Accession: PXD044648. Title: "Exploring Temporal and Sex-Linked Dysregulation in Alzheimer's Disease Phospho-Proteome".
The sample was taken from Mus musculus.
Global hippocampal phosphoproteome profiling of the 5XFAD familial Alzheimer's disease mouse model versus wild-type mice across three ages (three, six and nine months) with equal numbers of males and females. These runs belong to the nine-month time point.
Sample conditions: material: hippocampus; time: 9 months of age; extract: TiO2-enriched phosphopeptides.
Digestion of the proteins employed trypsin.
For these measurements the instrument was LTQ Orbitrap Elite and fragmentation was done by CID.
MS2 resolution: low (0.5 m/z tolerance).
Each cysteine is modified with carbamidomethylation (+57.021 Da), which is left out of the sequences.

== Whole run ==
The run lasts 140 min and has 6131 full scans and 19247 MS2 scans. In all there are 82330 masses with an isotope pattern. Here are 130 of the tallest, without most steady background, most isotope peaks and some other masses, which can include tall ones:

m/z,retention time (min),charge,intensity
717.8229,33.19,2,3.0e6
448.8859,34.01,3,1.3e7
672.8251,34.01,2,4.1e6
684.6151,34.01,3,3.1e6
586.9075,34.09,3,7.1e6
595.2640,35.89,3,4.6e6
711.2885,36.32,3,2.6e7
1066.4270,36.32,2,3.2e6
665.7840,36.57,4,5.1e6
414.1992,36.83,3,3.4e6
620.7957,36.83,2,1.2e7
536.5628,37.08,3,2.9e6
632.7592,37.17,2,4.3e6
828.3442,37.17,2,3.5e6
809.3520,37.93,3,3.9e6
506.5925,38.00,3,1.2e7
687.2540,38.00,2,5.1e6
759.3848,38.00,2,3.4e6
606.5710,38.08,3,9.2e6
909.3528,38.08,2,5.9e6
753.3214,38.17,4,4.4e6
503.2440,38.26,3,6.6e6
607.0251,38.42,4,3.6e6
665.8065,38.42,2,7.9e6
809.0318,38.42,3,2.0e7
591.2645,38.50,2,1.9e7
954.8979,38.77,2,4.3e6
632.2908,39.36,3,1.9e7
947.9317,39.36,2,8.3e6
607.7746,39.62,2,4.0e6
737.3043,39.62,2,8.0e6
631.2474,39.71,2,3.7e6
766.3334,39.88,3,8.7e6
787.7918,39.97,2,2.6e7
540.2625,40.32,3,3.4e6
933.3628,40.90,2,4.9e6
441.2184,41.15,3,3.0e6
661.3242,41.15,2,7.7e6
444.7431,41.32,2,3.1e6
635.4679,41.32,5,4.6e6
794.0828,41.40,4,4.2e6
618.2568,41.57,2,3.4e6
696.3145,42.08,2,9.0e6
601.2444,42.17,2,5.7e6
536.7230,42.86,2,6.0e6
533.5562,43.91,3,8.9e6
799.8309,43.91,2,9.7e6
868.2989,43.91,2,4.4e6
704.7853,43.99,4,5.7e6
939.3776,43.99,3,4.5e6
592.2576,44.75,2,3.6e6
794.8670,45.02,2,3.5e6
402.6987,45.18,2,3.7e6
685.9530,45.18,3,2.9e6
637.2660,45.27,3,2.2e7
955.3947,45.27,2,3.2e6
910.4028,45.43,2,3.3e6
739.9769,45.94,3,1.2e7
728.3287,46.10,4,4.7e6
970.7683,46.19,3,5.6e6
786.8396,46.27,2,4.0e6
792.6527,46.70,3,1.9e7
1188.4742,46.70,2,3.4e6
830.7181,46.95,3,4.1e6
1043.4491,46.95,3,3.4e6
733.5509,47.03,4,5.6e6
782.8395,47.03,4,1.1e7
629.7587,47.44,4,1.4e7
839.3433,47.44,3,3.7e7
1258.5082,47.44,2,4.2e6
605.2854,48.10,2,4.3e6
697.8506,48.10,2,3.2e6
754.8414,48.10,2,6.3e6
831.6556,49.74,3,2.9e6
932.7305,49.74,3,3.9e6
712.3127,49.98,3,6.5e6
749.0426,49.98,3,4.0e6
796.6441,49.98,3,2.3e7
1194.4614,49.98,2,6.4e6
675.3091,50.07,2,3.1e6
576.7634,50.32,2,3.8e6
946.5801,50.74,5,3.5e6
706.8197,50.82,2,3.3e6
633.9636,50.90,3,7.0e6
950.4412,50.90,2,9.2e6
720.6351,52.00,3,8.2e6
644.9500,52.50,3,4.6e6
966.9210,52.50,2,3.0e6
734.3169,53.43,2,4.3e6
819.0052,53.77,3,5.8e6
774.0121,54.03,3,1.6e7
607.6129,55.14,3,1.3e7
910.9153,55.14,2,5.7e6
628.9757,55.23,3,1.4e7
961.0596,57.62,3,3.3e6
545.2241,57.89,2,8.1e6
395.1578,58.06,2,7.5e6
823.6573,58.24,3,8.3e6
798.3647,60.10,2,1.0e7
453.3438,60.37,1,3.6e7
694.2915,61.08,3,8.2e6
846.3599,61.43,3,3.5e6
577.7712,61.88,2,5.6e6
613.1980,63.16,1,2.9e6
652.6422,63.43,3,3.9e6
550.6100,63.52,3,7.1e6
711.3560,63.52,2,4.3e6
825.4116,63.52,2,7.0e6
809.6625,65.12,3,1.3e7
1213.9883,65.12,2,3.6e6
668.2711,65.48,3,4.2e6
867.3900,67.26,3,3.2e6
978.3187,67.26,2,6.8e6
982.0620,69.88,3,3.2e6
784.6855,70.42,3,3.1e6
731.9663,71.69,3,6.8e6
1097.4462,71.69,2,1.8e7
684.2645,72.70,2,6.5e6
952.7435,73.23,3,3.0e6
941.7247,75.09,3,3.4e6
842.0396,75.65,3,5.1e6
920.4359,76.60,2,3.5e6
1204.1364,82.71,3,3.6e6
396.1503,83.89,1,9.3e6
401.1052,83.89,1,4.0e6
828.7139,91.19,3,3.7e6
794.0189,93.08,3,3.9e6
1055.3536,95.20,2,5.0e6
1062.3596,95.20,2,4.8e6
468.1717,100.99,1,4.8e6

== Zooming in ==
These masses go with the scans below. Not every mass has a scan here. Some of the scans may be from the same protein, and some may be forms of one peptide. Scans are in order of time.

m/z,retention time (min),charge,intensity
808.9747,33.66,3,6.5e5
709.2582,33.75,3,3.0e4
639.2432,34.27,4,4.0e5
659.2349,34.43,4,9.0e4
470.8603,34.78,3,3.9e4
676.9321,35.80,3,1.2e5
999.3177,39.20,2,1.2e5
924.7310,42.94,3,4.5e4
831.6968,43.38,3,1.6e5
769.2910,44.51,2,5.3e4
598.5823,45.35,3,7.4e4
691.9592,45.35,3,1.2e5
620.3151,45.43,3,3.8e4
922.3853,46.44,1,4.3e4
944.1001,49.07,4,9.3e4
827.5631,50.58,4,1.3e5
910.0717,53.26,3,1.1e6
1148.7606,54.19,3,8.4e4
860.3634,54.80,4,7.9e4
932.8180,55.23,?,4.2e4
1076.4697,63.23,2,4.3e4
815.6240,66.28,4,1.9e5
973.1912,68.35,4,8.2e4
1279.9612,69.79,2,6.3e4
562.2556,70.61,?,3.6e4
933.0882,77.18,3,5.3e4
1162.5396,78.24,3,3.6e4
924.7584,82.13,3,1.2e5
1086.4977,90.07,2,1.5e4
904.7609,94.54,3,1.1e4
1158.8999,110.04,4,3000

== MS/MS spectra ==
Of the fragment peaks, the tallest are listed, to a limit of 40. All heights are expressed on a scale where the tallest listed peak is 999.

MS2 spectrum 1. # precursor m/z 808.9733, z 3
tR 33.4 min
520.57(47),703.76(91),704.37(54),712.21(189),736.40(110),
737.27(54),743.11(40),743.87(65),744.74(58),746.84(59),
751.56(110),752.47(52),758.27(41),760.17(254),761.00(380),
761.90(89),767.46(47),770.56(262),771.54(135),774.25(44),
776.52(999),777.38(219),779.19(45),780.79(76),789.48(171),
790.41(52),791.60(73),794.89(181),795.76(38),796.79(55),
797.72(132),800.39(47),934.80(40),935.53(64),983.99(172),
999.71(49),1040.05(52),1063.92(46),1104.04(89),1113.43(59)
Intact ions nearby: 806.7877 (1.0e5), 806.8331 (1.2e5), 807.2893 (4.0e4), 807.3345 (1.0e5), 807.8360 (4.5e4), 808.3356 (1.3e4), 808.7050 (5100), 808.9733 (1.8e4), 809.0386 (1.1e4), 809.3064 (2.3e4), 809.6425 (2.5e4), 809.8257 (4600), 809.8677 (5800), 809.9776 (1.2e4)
Sequence: AEEEGGSEEEGSDRS(+79.97)PQES(+79.97)KK, probability 0.30; or AEEEGGS(+79.97)EEEGSDRS(+79.97)PQESKK, probability 0.25; or AEEEGGSEEEGS(+79.97)DRS(+79.97)PQESKK, probability 0.15; or AEEEGGS(+79.97)EEEGSDRSPQES(+79.97)KK, probability 0.10
Too few site-determining ions to place the modification firmly.
From: Neurofilament medium polypeptide (Nefm, P08553), if the peptide is right
Fragment annotation (top candidate): 776.52 (parent-H3PO4^3+); 789.48 (b8); 1104.04 (y19-H2O^2+); 790.41 (b8 iso1); 999.71 (y18-H3PO4^2+)

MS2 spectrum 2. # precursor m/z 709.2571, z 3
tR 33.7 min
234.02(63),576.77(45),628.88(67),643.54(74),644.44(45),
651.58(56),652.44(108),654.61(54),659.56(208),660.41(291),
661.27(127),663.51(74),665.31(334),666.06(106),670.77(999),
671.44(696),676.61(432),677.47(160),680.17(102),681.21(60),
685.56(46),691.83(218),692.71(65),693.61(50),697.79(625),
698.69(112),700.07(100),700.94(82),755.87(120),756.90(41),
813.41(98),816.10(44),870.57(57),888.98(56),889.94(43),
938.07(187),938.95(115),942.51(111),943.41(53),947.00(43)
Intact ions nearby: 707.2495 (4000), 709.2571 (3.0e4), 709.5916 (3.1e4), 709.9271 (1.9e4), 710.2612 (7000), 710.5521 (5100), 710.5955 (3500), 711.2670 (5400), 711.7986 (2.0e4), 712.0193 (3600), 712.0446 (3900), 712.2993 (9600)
Sequence: QNGSNDSDRYS(+79.97)DNDEDSK, probability 0.70; or QNGSNDSDRY(+79.97)SDNDEDSK, probability 0.15; or QNGSNDS(+79.97)DRYSDNDEDSK, probability 0.10
Too few site-determining ions to place the modification firmly.
From: Lamina-associated polypeptide 2, isoforms beta/delta/epsilon/gamma (Tmpo, Q61029)
Fragment annotation (top candidate): 676.61 (parent-H3PO4^3+); 938.07 (b16-H2O^2+); 755.87 (y12^2+); 942.51 (y16^2+); 813.41 (y13^2+); 663.51 (y11-H3PO4^2+); 234.02 (y2); 870.57 (y14^2+); 654.61 (y10^2+); 576.77 (y9^2+); 947.00 (b16^2+)

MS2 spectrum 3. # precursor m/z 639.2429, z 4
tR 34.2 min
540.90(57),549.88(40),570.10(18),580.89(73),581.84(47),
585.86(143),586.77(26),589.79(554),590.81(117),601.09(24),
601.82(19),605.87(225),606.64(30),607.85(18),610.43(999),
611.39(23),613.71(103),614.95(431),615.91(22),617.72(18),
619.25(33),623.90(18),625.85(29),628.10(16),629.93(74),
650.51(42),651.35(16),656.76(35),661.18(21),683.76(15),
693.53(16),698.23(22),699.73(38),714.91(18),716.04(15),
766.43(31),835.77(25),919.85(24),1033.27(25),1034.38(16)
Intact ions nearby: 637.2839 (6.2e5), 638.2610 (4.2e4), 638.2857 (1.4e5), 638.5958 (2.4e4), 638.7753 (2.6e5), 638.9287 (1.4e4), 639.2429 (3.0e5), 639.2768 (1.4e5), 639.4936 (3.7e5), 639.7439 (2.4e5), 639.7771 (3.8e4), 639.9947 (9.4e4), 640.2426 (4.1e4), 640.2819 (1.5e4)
Sequence: EKAEEEGGS(+79.97)EEEGSDRS(+79.97)PQESK, probability 0.50; or EKAEEEGGS(+79.97)EEEGSDRSPQES(+79.97)K, probability 0.20; or EKAEEEGGS(+79.97)EEEGS(+79.97)DRSPQESK, probability 0.10; or EKAEEEGGSEEEGSDRS(+79.97)PQES(+79.97)K, probability 0.05
Too few site-determining ions to place the modification firmly.
From: Neurofilament medium polypeptide (Nefm, P08553)
Fragment annotation (top candidate): 614.95 (parent-H3PO4^4+); 585.86 (y10^2+); 613.71 (y16^3+); 919.85 (y16^2+); 698.23 (b6-H2O)

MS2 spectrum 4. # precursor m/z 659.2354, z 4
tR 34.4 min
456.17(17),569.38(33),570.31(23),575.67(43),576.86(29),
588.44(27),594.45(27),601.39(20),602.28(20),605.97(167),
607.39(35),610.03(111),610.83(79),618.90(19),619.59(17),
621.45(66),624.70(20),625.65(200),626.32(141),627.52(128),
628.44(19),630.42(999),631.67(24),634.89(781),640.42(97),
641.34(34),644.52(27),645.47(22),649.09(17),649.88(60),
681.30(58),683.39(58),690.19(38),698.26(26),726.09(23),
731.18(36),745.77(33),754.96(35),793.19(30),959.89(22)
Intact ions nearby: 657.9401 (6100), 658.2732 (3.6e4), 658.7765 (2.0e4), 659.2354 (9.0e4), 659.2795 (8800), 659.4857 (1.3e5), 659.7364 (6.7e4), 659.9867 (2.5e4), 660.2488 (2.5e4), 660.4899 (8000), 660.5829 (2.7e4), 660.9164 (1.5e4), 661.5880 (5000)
Sequence: EKAEEEGGS(+79.97)EEEGS(+79.97)DRS(+79.97)PQESK, probability 0.50; or EKAEEEGGS(+79.97)EEEGSDRS(+79.97)PQES(+79.97)K, probability 0.25; or EKAEEEGGS(+79.97)EEEGS(+79.97)DRSPQES(+79.97)K, probability 0.10
Too few site-determining ions to place the modification firmly.
From: Neurofilament medium polypeptide (Nefm, P08553)
Fragment annotation (top candidate): 634.89 (parent-H3PO4^4+); 625.65 (y10^2+); 640.42 (y16^3+); 754.96 (y12^2+); 698.26 (b6-H2O); 959.89 (y16^2+)

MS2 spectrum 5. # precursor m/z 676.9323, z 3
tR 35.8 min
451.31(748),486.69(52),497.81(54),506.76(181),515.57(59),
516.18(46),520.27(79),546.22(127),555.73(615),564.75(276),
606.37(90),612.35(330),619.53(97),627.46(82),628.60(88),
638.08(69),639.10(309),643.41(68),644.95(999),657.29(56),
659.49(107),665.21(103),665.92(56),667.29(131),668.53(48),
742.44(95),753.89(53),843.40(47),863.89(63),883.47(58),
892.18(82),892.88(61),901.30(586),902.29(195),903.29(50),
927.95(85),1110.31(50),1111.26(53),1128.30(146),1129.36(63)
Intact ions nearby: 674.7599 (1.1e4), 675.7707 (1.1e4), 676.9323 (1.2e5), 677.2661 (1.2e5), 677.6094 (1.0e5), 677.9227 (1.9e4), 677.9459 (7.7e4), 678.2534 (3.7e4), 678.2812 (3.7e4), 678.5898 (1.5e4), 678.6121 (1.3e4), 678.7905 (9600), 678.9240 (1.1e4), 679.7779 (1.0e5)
Sequence: RES(+79.97)DESGESAPEEGGEGAR, probability 0.65; or RESDES(+79.97)GESAPEEGGEGAR, probability 0.20
Too few site-determining ions to place the modification firmly.
From: Autophagy-related protein 9A (Atg9a, Q68FE2)
Fragment annotation (top candidate): 451.31 (y9^2+); 555.73 (b10-H2O^2+); 901.30 (y9); 564.75 (b10^2+); 902.29 (y9 iso1); 1128.30 (b10); 546.22 (y6); 742.44 (b13^2+); 628.60 (b12-H3PO4^2+); 927.95 (b18^2+ or y18-H2O^2+); 892.18 (b17^2+); 520.27 (b9-H2O^2+); 1129.36 (b10 iso1); 515.57 (b10-H3PO4^2+); 657.29 (y7-H2O); 1111.26 (b10-NH3); 486.69 (y10^2+); 1110.31 (b10-H2O); 843.40 (b17-H3PO4^2+)

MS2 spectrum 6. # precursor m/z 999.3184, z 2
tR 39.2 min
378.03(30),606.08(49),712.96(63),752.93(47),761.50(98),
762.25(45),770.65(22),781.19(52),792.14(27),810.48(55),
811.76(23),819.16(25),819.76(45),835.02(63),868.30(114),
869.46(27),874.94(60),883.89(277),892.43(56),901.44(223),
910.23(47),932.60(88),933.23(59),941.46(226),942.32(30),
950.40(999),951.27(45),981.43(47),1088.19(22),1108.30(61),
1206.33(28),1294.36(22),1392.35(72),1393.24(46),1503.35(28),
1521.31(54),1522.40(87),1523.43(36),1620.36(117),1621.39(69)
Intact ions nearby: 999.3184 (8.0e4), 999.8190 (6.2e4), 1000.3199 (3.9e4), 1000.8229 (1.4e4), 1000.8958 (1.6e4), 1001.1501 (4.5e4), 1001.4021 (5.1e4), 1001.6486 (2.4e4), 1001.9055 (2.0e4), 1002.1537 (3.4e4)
Sequence: RGGGS(+79.97)GGGDES(+79.97)EGEEVDED, probability 0.99
From: Transcriptional regulator protein Pur-beta (Purb, O35295)
Fragment annotation: 950.40 (parent-H3PO4^2+); 883.89 (b18-H3PO4^2+); 1620.36 (b16); 868.30 (b17^2+); 761.50 (b16-H3PO4^2+ or b15^2+); 932.60 (b18^2+); 1522.40 (b16-H3PO4); 1392.35 (b14); 1621.39 (b16 iso1); 1108.30 (b12-H3PO4); 1521.31 (b15); 781.19 (b9); 606.08 (y5); 910.23 (b10); 1393.24 (b14 iso1); 1523.43 (b16-H3PO4 iso1); 378.03 (y3); 1206.33 (b12); 792.14 (y7); 819.16 (b17-H3PO4^2+); 1088.19 (y9); 1294.36 (b14-H3PO4)

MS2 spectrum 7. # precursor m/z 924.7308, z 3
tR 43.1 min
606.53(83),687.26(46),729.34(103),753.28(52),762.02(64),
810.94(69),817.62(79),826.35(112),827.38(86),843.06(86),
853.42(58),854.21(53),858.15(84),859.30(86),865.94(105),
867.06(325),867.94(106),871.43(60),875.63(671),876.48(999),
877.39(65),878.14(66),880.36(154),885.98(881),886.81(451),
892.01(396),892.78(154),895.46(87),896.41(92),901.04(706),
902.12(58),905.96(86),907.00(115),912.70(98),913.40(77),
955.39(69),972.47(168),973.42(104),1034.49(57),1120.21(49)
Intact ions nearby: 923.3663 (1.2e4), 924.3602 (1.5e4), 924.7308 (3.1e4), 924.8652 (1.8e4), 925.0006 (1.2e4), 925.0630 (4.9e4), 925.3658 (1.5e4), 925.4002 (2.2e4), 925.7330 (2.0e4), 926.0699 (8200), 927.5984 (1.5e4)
Sequence: AKPAAQS(+79.97)EEETATS(+79.97)PAASPTPQSAER, probability 0.25; or AKPAAQSEEET(+79.97)ATS(+79.97)PAASPTPQSAER, probability 0.10; or AKPAAQSEEETAT(+79.97)S(+79.97)PAASPTPQSAER, probability 0.10
Too few site-determining ions to place the modification firmly.
From: Eukaryotic translation initiation factor 3 subunit B (Eif3b, Q8JZQ9), if the peptide is right
Fragment annotation (top candidate): 901.04 (b17^2+); 892.01 (parent-H3PO4^3+); 972.47 (y9); 826.35 (y16^2+); 973.42 (y9 iso1); 606.53 (y12^2+); 1034.49 (b20-H2O^2+); 687.26 (y6)

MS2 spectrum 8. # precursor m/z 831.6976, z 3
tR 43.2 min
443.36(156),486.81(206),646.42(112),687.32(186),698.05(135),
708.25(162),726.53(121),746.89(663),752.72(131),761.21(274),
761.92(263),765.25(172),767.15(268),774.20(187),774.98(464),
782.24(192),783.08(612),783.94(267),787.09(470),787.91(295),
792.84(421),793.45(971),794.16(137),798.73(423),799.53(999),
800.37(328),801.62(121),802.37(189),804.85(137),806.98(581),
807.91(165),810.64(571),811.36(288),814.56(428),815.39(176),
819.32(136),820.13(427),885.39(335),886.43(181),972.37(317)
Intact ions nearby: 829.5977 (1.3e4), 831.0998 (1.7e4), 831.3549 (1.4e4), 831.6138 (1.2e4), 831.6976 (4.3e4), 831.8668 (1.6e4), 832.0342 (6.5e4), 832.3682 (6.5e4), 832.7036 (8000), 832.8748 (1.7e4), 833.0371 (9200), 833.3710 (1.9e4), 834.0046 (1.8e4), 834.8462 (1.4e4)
Sequence: PAAQSEEETATS(+79.97)PAASPTPQSAER, probability 0.30; or PAAQS(+79.97)EEETATSPAASPTPQSAER, probability 0.20
Too few site-determining ions to place the modification firmly.
From: Eukaryotic translation initiation factor 3 subunit B (Eif3b, Q8JZQ9), if the peptide is right
Fragment annotation (top candidate): 799.53 (parent-H3PO4^3+); 885.39 (y8); 972.37 (y9); 761.21 (b15^2+); 486.81 (y9^2+); 687.32 (y6); 886.43 (y8 iso1); 443.36 (y8^2+); 804.85 (b16^2+ or b17-H3PO4^2+)

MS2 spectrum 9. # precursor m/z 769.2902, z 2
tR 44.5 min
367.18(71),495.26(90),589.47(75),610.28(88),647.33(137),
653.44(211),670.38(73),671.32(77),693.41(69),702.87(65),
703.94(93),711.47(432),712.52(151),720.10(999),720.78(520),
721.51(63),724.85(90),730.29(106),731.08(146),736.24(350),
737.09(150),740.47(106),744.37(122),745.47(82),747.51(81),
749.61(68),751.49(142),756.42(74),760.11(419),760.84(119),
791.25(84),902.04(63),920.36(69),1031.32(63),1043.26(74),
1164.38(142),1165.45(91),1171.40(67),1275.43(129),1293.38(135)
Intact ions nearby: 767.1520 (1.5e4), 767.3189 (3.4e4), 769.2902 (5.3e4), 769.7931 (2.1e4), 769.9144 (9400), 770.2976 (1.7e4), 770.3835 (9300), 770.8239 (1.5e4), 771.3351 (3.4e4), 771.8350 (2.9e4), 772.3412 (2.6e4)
Sequence: LMEDEET(+79.97)DQGYK, probability 0.99
From: Coilin (Coil, Q5SU73)
Fragment annotation: 720.10 (parent-H3PO4^2+); 760.11 (parent-H2O^2+); 1164.38 (y9); 647.33 (y10^2+); 1293.38 (y10); 1275.43 (y10-H2O); 703.94 (y11-H2O^2+); 1165.45 (y9 iso1); 495.26 (y4); 610.28 (y5); 791.25 (y6); 1043.26 (b8); 367.18 (y3); 693.41 (y6-H3PO4); 920.36 (y7); 1171.40 (b9); 1031.32 (y8-H2O)

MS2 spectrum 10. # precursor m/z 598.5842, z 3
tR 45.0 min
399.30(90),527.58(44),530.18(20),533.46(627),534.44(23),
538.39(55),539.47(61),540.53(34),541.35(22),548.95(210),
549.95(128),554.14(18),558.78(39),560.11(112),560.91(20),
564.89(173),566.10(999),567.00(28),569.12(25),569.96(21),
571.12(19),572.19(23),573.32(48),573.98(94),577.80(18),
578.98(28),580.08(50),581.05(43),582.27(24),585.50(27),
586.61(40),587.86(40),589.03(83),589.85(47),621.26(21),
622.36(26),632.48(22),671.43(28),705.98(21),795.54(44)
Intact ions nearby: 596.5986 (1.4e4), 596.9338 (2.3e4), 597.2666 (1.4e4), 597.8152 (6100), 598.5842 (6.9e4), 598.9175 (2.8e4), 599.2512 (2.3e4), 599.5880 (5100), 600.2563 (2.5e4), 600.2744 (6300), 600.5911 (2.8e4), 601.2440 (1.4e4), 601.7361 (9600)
Sequence: RES(+79.97)S(+79.97)VYDISEHRR, probability 0.90
From: Glutamate receptor ionotropic, NMDA 2B (Grin2b, Q01097)
Fragment annotation: 566.10 (parent-H3PO4^3+); 399.30 (y6^2+); 538.39 (y8^2+); 587.86 (y9^2+); 671.43 (y10^2+); 621.26 (b5-H3PO4)

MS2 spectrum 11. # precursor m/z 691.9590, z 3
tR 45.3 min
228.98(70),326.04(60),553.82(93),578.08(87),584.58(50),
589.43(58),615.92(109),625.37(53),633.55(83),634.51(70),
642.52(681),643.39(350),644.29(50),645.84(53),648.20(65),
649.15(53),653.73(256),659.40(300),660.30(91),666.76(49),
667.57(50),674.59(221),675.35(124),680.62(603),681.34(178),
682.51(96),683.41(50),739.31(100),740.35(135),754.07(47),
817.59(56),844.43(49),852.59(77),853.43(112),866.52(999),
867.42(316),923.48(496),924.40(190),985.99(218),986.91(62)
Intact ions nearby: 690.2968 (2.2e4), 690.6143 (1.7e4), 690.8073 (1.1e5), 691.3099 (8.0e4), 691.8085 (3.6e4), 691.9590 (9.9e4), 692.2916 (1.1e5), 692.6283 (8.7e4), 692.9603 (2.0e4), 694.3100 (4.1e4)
Sequence: NNNPQSELAAAHGDSES(+79.97)PR, probability 0.70; or NNNPQSELAAAHGDS(+79.97)ESPR, probability 0.20
Too few site-determining ions to place the modification firmly.
From: Sorbin and SH3 domain-containing protein 1 (Sorbs1, Q62417)
Fragment annotation (top candidate): 866.52 (y16^2+); 923.48 (y17^2+); 659.40 (parent-H3PO4^3+); 553.82 (y10^2+); 578.08 (y16^3+); 228.98 (b2); 326.04 (b3-NH3); 589.43 (y11^2+); 817.59 (y16-H3PO4^2+); 645.84 (y12^2+)

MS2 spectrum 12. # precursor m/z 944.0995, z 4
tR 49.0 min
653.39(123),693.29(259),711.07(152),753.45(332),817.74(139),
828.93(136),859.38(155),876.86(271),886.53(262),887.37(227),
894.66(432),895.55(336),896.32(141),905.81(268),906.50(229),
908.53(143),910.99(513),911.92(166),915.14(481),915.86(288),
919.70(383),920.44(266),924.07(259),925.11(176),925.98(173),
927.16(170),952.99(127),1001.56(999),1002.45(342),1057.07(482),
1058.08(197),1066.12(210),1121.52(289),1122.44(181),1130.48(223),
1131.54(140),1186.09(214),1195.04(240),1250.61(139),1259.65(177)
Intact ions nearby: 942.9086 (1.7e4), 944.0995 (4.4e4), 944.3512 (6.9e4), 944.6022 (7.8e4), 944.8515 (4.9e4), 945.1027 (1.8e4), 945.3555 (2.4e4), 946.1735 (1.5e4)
Sequence: EGSS(+79.97)EKDEGEQEEEEGET(+79.97)EAEGEGEEAEAKEEK, probability 0.40; or EGS(+79.97)SEKDEGEQEEEEGET(+79.97)EAEGEGEEAEAKEEK, probability 0.40
Too few site-determining ions to place the modification firmly.
From: Neurofilament medium polypeptide (Nefm, P08553)
Fragment annotation (top candidate): 1001.56 (y18^2+); 915.14 (b16^2+); 919.70 (parent-H3PO4^4+); 753.45 (y14^2+); 1121.52 (b20-H3PO4^2+ or y20-H2O^2+); 693.29 (b12^2+); 1195.04 (y21^2+); 906.50 (b16-H2O^2+); 1130.48 (y20^2+); 1186.09 (b21-H3PO4^2+ or y21-H2O^2+); 1066.12 (y19^2+); 1259.65 (y22^2+); 859.38 (y16-H3PO4^2+); 711.07 (y19^3+); 908.53 (y16^2+); 653.39 (y12^2+)

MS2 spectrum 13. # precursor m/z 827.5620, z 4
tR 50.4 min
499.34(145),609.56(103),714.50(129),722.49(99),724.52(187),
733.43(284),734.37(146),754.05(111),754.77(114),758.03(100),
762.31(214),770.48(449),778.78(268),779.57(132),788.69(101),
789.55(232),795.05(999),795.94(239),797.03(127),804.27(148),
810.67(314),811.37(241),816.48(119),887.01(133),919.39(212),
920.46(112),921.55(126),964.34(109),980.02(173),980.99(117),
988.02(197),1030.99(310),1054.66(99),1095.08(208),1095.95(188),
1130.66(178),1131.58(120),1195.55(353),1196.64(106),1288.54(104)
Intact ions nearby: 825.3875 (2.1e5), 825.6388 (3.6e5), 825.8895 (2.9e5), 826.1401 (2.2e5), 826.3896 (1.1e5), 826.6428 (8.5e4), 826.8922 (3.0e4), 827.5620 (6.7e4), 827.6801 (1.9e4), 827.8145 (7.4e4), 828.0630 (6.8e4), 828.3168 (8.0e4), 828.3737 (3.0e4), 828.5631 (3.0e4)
Sequence: EGSS(+79.97)EKDEGEQEEEEGETEAEGEGEEAEAK, probability 0.30; or EGS(+79.97)SEKDEGEQEEEEGETEAEGEGEEAEAK, probability 0.25
Too few site-determining ions to place the modification firmly.
From: Neurofilament medium polypeptide (Nefm, P08553), if the peptide is right
Fragment annotation (top candidate): 733.43 (y7); 919.39 (y9); 1095.08 (b19^2+); 1130.66 (b20^2+); 980.02 (b17^2+); 734.37 (y7 iso1); 887.01 (b15^2+); 920.46 (y9 iso1); 758.03 (b13^2+)

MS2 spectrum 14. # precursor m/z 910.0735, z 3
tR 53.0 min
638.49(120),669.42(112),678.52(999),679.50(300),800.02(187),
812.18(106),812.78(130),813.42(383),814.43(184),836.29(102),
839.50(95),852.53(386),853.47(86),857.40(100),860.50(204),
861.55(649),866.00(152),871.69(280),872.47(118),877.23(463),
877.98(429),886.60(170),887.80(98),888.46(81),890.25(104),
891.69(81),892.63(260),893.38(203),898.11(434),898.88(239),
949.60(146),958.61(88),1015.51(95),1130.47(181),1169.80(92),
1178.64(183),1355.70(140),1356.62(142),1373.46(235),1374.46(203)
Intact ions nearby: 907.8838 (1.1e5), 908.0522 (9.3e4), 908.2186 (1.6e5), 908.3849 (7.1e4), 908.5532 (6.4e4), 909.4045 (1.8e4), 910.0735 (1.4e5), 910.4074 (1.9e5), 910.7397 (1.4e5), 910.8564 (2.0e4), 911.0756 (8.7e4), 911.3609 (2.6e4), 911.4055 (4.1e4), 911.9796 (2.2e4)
Sequence: ITNHEDGS(+79.97)PVNEPNETTPLTEPEK, probability 0.70; or IT(+79.97)NHEDGSPVNEPNETTPLTEPEK, probability 0.15
Too few site-determining ions to place the modification firmly.
From: Neural cell adhesion molecule 2 (Ncam2, O35136)
Fragment annotation (top candidate): 678.52 (y12^2+); 877.23 (parent-H3PO4^3+); 898.11 (y16^2+); 813.42 (y7); 1373.46 (b12); 1374.46 (b12 iso1); 800.02 (y14^2+); 814.43 (y7 iso1); 1178.64 (b21^2+); 1130.47 (b10); 949.60 (b17-H2O^2+); 1355.70 (y12); 638.49 (b12-H3PO4^2+); 836.29 (b8-H3PO4); 857.40 (b15^2+); 1015.51 (y9); 958.61 (b17^2+)

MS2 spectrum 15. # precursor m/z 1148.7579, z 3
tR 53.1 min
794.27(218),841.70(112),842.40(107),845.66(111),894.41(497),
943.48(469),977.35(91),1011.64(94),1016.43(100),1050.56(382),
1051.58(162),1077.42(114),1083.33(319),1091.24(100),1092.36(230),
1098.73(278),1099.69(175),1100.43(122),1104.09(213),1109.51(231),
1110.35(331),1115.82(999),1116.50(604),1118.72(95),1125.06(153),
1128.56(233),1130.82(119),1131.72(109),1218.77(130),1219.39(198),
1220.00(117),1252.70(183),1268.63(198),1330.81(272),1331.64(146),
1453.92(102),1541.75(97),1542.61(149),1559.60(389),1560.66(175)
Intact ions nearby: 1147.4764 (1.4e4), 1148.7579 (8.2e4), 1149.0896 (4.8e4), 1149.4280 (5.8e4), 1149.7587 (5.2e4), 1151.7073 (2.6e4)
Sequence: ELVGDTGSQEGDNEQPS(+79.97)GS(+79.97)ETEEDPSAS(+79.97)PQK, probability 0.15; or ELVGDTGSQEGDNEQPS(+79.97)GSET(+79.97)EEDPSAS(+79.97)PQK, probability 0.15; or ELVGDTGSQEGDNEQPSGS(+79.97)ET(+79.97)EEDPSAS(+79.97)PQK, probability 0.10; or ELVGDTGSQEGDNEQPS(+79.97)GSETEEDPS(+79.97)AS(+79.97)PQK, probability 0.05
Too few site-determining ions to place the modification firmly.
From: Small integral membrane protein 13 (Smim13, E9Q942), if the peptide is right
Fragment annotation (top candidate): 1115.82 (parent-H3PO4^3+); 894.41 (y16-H3PO4^2+ or y15^2+); 943.48 (y16^2+); 1559.60 (b15); 794.27 (y7); 1268.63 (b23^2+ or y11); 1219.39 (b23-H3PO4^2+); 1560.66 (b15 iso1); 1453.92 (b27^2+); 1016.43 (b10)

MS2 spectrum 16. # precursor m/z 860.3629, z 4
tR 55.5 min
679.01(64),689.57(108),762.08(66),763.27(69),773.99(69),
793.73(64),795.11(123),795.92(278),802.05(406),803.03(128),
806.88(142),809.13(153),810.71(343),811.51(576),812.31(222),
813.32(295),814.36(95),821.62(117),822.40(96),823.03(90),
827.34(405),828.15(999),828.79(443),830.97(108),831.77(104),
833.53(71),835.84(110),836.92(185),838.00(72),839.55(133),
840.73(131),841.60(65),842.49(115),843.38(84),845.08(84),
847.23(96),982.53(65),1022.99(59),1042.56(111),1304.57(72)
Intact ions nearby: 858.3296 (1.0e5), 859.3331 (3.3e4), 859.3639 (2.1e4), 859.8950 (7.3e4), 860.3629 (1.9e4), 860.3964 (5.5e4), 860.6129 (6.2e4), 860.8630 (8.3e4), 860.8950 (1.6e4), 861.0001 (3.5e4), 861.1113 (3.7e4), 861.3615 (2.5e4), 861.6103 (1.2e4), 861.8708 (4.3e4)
Sequence: TEDERITNHEDGS(+79.97)PVNEPNETT(+79.97)PLTEPEK, probability 0.25; or TEDERITNHEDGS(+79.97)PVNEPNET(+79.97)TPLTEPEK, probability 0.05; or T(+79.97)EDERITNHEDGS(+79.97)PVNEPNETTPLTEPEK, probability 0.05
Too few site-determining ions to place the modification firmly.
From: Neural cell adhesion molecule 2 (Ncam2, O35136), if the peptide is right
Fragment annotation (top candidate): 827.34 (y21^3+ or b7-H2O); 813.32 (y7); 835.84 (parent-H3PO4^4+); 814.36 (y7 iso1); 1304.57 (b22-H2O^2+)

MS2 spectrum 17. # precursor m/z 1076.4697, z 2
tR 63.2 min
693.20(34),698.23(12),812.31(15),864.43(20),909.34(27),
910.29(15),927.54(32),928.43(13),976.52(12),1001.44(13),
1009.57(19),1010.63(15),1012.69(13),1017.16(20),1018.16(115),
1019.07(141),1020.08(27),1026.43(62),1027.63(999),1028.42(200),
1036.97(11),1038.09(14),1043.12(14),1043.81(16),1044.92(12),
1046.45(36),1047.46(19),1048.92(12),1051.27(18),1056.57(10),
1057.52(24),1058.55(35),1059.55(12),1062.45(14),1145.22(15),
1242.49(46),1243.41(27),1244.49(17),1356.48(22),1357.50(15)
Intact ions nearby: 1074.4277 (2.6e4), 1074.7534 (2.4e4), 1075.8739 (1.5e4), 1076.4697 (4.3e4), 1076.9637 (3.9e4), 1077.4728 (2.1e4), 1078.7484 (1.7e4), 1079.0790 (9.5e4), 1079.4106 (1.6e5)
Sequence: SLGS(+79.97)EEINPVHTDNFQER, probability 0.75; or S(+79.97)LGSEEINPVHTDNFQER, probability 0.15
Too few site-determining ions to place the modification firmly.
From: Fractalkine (Cx3cl1, O35188)
Fragment annotation (top candidate): 1027.63 (parent-H3PO4^2+); 1242.49 (y10); 1046.45 (y8); 693.20 (y5); 927.54 (y16-H3PO4^2+); 1243.41 (b11); 1356.48 (y11); 864.43 (y14^2+); 1047.46 (y8 iso1); 1244.49 (b11 iso1); 1357.50 (y11 iso1); 812.31 (b8-H3PO4); 698.23 (b7-H3PO4)

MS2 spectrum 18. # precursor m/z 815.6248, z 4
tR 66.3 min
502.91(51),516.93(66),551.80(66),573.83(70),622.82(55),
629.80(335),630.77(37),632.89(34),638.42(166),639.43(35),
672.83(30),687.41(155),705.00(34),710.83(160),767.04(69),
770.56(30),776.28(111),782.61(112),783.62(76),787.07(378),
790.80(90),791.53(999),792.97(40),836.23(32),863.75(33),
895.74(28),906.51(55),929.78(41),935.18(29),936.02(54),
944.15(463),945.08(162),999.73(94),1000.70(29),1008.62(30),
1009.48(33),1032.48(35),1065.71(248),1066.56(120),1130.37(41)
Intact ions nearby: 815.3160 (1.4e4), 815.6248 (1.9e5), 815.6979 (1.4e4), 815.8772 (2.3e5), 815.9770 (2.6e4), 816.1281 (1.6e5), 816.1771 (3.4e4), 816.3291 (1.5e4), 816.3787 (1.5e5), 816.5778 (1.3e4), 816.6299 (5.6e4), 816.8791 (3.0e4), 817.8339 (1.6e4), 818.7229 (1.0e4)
Sequence: ITNHEDGS(+79.97)PVNEPNETT(+79.97)PLTEPEKLPLK, probability 0.55; or ITNHEDGS(+79.97)PVNEPNET(+79.97)TPLTEPEKLPLK, probability 0.15; or ITNHEDGS(+79.97)PVNEPNETTPLT(+79.97)EPEKLPLK, probability 0.15; or IT(+79.97)NHEDGSPVNEPNETT(+79.97)PLTEPEKLPLK, probability 0.05
Too few site-determining ions to place the modification firmly.
From: Neural cell adhesion molecule 2 (Ncam2, O35136)
Fragment annotation (top candidate): 791.53 (parent-H3PO4^4+); 944.15 (y16^2+); 629.80 (y16^3+); 1065.71 (y18^2+); 638.42 (b12-H3PO4^2+); 710.83 (y18^3+); 776.28 (y20^3+); 999.73 (y17-H2O^2+); 573.83 (b11-H3PO4^2+); 516.93 (b10-H3PO4^2+); 622.82 (b11^2+); 1130.37 (b10); 792.97 (b14^2+); 1032.48 (b10-H3PO4); 632.89 (y11^2+); 836.23 (b8-H3PO4); 1008.62 (y17^2+)

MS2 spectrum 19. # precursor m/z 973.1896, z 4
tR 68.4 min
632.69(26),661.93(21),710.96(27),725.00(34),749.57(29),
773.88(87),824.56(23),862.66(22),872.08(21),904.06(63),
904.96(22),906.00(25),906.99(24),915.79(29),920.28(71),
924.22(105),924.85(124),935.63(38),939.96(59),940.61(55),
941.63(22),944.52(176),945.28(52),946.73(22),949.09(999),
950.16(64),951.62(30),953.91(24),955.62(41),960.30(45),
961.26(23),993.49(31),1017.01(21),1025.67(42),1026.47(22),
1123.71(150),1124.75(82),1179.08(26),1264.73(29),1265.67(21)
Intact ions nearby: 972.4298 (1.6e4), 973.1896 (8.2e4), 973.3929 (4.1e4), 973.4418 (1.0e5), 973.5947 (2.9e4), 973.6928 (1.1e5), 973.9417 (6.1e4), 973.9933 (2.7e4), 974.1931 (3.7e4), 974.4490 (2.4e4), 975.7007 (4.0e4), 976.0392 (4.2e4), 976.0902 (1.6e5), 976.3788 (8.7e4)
Sequence: TEDERIT(+79.97)NHEDGS(+79.97)PVNEPNETTPLTEPEKLPLK, probability 0.45; or T(+79.97)EDERITNHEDGS(+79.97)PVNEPNETTPLTEPEKLPLK, probability 0.40
Too few site-determining ions to place the modification firmly.
From: Neural cell adhesion molecule 2 (Ncam2, O35136)
Fragment annotation (top candidate): 949.09 (parent-H3PO4^4+); 1123.71 (y20^2+); 773.88 (b13-H3PO4^2+); 904.06 (y16^2+); 1025.67 (y18^2+); 935.63 (y8-H2O); 993.49 (b17-H3PO4^2+); 824.56 (y7); 661.93 (b11-H3PO4^2+); 872.08 (b15-H3PO4^2+)

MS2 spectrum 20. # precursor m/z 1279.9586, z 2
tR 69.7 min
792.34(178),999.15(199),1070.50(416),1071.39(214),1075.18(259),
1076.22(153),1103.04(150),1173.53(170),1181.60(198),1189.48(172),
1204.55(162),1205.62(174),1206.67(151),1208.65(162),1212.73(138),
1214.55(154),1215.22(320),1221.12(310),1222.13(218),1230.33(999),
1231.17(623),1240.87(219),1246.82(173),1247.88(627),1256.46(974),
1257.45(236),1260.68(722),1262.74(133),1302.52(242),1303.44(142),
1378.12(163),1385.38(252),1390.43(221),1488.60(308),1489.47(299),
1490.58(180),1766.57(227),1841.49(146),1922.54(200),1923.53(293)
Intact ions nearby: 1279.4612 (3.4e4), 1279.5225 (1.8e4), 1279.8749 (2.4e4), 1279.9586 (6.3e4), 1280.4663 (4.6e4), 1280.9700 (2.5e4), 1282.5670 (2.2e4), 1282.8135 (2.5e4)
Sequence: no peptide assigned

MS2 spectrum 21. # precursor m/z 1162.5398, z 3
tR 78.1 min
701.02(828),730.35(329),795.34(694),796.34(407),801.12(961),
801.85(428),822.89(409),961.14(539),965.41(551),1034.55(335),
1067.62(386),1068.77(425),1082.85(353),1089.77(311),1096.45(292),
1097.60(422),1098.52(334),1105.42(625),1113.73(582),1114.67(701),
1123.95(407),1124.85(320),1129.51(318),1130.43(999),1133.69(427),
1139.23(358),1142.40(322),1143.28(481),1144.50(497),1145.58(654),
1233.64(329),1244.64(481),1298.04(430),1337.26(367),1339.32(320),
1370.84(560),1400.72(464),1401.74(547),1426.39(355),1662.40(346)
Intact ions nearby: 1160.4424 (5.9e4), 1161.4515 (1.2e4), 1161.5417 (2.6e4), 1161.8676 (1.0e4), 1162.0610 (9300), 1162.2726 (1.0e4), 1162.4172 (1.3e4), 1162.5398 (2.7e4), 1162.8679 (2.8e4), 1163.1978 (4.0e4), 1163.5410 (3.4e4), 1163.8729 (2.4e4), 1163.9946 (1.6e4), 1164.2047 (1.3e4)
Sequence: AGNLYDISEDNS(+79.97)LQELDQPAAPVAVSSNASTTK, probability 0.50; or AGNLYDIS(+79.97)EDNSLQELDQPAAPVAVSSNASTTK, probability 0.10
Too few site-determining ions to place the modification firmly.
From: Glutamate receptor ionotropic, NMDA 2B (Grin2b, Q01097), if the peptide is right
Fragment annotation (top candidate): 701.02 (y15^2+); 795.34 (y8); 965.41 (y10); 1400.72 (y15); 822.89 (y17^2+); 796.34 (y8 iso1); 1337.26 (b25-H2O^2+); 1034.55 (b18-H2O^2+)

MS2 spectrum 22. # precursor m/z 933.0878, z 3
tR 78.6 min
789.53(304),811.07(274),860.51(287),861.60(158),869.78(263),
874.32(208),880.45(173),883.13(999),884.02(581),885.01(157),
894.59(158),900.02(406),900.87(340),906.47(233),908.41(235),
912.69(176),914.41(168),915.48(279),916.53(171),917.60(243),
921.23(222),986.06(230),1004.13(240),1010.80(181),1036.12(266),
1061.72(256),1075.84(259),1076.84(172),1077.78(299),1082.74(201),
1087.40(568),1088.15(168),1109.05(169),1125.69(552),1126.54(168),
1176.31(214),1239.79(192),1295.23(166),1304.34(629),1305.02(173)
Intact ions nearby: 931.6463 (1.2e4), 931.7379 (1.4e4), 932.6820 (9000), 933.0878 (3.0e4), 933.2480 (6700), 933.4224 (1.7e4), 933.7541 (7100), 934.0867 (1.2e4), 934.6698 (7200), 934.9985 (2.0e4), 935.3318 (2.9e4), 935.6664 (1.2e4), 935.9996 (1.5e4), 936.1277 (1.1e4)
Sequence: unidentified

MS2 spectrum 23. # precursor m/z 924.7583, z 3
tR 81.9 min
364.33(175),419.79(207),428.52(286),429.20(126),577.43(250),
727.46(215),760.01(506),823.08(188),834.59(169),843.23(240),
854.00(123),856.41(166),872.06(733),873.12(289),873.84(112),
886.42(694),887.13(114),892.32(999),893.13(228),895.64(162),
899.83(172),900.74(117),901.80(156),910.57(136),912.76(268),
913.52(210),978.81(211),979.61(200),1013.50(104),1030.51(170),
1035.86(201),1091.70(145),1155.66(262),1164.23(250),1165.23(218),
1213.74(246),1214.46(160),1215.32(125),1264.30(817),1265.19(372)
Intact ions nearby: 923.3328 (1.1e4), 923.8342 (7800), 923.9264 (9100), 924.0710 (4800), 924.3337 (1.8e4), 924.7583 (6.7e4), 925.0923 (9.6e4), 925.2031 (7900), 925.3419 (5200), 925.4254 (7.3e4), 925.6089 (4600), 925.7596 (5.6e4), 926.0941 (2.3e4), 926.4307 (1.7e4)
Sequence: NMTVEQLLTGS(+79.97)PTS(+79.97)PTVEPEKPTR, probability 0.85; or NMTVEQLLTGS(+79.97)PT(+79.97)SPTVEPEKPTR, probability 0.10
Too few site-determining ions to place the modification firmly.
From: (E3-independent) E2 ubiquitin-conjugating enzyme UBE2O (Ube2o, Q6ZPJ3)
Fragment annotation (top candidate): 892.32 (parent-H3PO4^3+); 1264.30 (y22^2+); 872.06 (y15^2+); 760.01 (y13^2+); 1164.23 (y20^2+); 577.43 (y10^2+); 1213.74 (y21^2+); 843.23 (y14^2+ or y22^3+); 727.46 (y6); 978.81 (y17^2+); 1035.86 (y18^2+); 823.08 (y15-H3PO4^2+); 364.33 (y6^2+); 1030.51 (b9); 856.41 (y7); 429.20 (b4-NH3 or y7^2+); 887.13 (y23^3+); 1013.50 (b9-NH3)

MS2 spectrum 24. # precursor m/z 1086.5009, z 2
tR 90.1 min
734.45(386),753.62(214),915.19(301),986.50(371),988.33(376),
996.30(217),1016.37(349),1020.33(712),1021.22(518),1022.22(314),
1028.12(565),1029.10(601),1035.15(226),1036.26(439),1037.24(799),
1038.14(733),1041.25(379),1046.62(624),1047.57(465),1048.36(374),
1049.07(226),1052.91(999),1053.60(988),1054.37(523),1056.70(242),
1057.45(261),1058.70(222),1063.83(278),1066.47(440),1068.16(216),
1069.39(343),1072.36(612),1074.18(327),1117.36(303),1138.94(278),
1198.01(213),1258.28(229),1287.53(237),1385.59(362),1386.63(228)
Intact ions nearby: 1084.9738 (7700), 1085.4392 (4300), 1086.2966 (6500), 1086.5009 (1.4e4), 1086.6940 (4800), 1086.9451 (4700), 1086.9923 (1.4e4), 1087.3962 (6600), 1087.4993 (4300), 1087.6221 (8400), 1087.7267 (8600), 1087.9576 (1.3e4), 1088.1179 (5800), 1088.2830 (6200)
Sequence: NMANLS(+79.97)GVNGSPQSALDFIR with an M+1 precursor, probability 0.15; or NMANLS(+79.97)GVN(+0.98)GSPQSALDFIR, probability 0.15; or NMANLSGVNGS(+79.97)PQSALDFIR with an M+1 precursor, probability 0.05
From: Glutamate receptor ionotropic, NMDA 2B (Grin2b, Q01097), if the peptide is right
Fragment annotation (top candidate): 1037.24 (parent-H3PO4^2+); 1046.62 (y9); 1029.10 (y19^2+); 1047.57 (y9 iso1); 734.45 (y6); 1287.53 (y12-NH3)

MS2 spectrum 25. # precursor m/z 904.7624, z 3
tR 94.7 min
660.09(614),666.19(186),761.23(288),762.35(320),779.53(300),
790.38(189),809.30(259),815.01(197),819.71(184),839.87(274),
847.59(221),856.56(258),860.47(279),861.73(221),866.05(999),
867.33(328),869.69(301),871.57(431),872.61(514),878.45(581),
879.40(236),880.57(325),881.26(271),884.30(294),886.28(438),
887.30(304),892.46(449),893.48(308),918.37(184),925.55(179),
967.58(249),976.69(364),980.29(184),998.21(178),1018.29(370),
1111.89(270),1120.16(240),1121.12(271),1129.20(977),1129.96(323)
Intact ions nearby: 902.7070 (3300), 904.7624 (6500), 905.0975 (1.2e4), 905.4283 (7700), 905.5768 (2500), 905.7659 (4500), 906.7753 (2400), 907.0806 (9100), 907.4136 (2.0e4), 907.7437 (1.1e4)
Sequence: ENVIPLLVTS(+79.97)NSDQFLTTPDGDEK, probability 0.30; or ENVIPLLVTSNS(+79.97)DQFLTTPDGDEK, probability 0.25; or ENVIPLLVTSNSDQFLTT(+79.97)PDGDEK, probability 0.15; or ENVIPLLVTSNSDQFLT(+79.97)TPDGDEK, probability 0.10
Too few site-determining ions to place the modification firmly.
From: Transmembrane anterior posterior transformation protein 1 (Tapt1, Q4VBD2)
Fragment annotation (top candidate): 1129.20 (y20^2+); 660.09 (y6); 878.45 (b8); 976.69 (b17^2+); 867.33 (y15^2+); 869.69 (b15^2+); 779.53 (b7); 761.23 (y7); 860.47 (b8-H2O or b15-H2O^2+); 967.58 (y17^2+ or b17-H2O^2+); 879.40 (b8 iso1); 666.19 (b6); 918.37 (y17-H3PO4^2+ or y16^2+)

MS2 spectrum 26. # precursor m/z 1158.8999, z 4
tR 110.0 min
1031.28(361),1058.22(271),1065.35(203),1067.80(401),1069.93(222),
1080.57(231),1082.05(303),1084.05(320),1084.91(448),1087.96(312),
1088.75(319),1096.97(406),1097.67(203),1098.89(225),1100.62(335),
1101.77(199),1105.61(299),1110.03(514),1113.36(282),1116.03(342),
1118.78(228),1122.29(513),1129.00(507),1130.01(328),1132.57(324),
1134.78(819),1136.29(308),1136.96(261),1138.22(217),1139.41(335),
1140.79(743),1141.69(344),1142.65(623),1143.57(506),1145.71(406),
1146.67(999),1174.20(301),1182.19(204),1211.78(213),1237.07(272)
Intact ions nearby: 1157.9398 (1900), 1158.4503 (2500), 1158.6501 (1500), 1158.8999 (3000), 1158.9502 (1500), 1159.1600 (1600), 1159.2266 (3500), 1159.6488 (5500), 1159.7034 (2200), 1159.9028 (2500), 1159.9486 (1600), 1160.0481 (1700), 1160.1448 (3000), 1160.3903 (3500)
Sequence: no reliable match

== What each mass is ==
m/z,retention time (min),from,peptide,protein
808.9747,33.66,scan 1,AEEEGGSEEEGSDRS(+79.97)PQES(+79.97)KK (only a guess),"Nefm, if the peptide is right"
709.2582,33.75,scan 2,QNGSNDSDRYS(+79.97)DNDEDSK (site uncertain),Tmpo
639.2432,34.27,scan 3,EKAEEEGGS(+79.97)EEEGSDRS(+79.97)PQESK (site uncertain),Nefm
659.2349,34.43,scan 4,EKAEEEGGS(+79.97)EEEGS(+79.97)DRS(+79.97)PQESK (site uncertain),Nefm
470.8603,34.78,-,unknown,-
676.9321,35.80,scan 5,RES(+79.97)DESGESAPEEGGEGAR (site uncertain),Atg9a
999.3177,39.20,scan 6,RGGGS(+79.97)GGGDES(+79.97)EGEEVDED,Purb
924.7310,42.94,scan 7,AKPAAQS(+79.97)EEETATS(+79.97)PAASPTPQSAER (only a guess),"Eif3b, if the peptide is right"
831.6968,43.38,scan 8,PAAQSEEETATS(+79.97)PAASPTPQSAER (only a guess),"Eif3b, if the peptide is right"
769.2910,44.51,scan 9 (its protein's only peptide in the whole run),LMEDEET(+79.97)DQGYK,Coil (rests on one peptide)
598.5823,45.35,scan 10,RES(+79.97)S(+79.97)VYDISEHRR,Grin2b
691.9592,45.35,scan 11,NNNPQSELAAAHGDSES(+79.97)PR (site uncertain),Sorbs1
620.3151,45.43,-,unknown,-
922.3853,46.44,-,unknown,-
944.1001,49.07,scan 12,EGSS(+79.97)EKDEGEQEEEEGET(+79.97)EAEGEGEEAEAKEEK (site uncertain),Nefm
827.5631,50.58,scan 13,EGSS(+79.97)EKDEGEQEEEEGETEAEGEGEEAEAK (only a guess),"Nefm, if the peptide is right"
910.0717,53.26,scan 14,ITNHEDGS(+79.97)PVNEPNETTPLTEPEK (site uncertain),Ncam2
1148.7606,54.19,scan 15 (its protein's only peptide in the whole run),ELVGDTGSQEGDNEQPS(+79.97)GS(+79.97)ETEEDPSAS(+79.97)PQK (only a guess),"Smim13, if the peptide is right (rests on one peptide)"
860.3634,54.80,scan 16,TEDERITNHEDGS(+79.97)PVNEPNETT(+79.97)PLTEPEK (only a guess),"Ncam2, if the peptide is right"
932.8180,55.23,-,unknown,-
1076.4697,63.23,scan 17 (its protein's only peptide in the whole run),SLGS(+79.97)EEINPVHTDNFQER (site uncertain),Cx3cl1 (rests on one peptide)
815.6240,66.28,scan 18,ITNHEDGS(+79.97)PVNEPNETT(+79.97)PLTEPEKLPLK (site uncertain),Ncam2
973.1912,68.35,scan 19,TEDERIT(+79.97)NHEDGS(+79.97)PVNEPNETTPLTEPEKLPLK (site uncertain),Ncam2
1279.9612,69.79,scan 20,unknown,-
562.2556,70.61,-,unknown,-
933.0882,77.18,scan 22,unknown,-
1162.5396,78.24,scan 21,AGNLYDISEDNS(+79.97)LQELDQPAAPVAVSSNASTTK (only a guess),"Grin2b, if the peptide is right"
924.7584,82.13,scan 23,NMTVEQLLTGS(+79.97)PTS(+79.97)PTVEPEKPTR (site uncertain),Ube2o
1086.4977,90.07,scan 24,NMANLS(+79.97)GVNGSPQSALDFIR with an M+1 precursor (only a guess),"Grin2b, if the peptide is right"
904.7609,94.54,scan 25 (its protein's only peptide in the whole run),ENVIPLLVTS(+79.97)NSDQFLTTPDGDEK (site uncertain),Tapt1 (rests on one peptide)
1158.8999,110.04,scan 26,unknown,-

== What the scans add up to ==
- Scans 3, 4 and 12: 2 peptides of Neurofilament medium polypeptide (Nefm, P08553). These scans cover residues 548-580 and 707-728 of its 848 residues. Scans 1 and 13 may belong here too.
- Scans 14, 18 and 19: 3 peptides of Neural cell adhesion molecule 2 (Ncam2, O35136). These scans cover residues 774-806 of its 837 residues. Scan 16 may belong here too.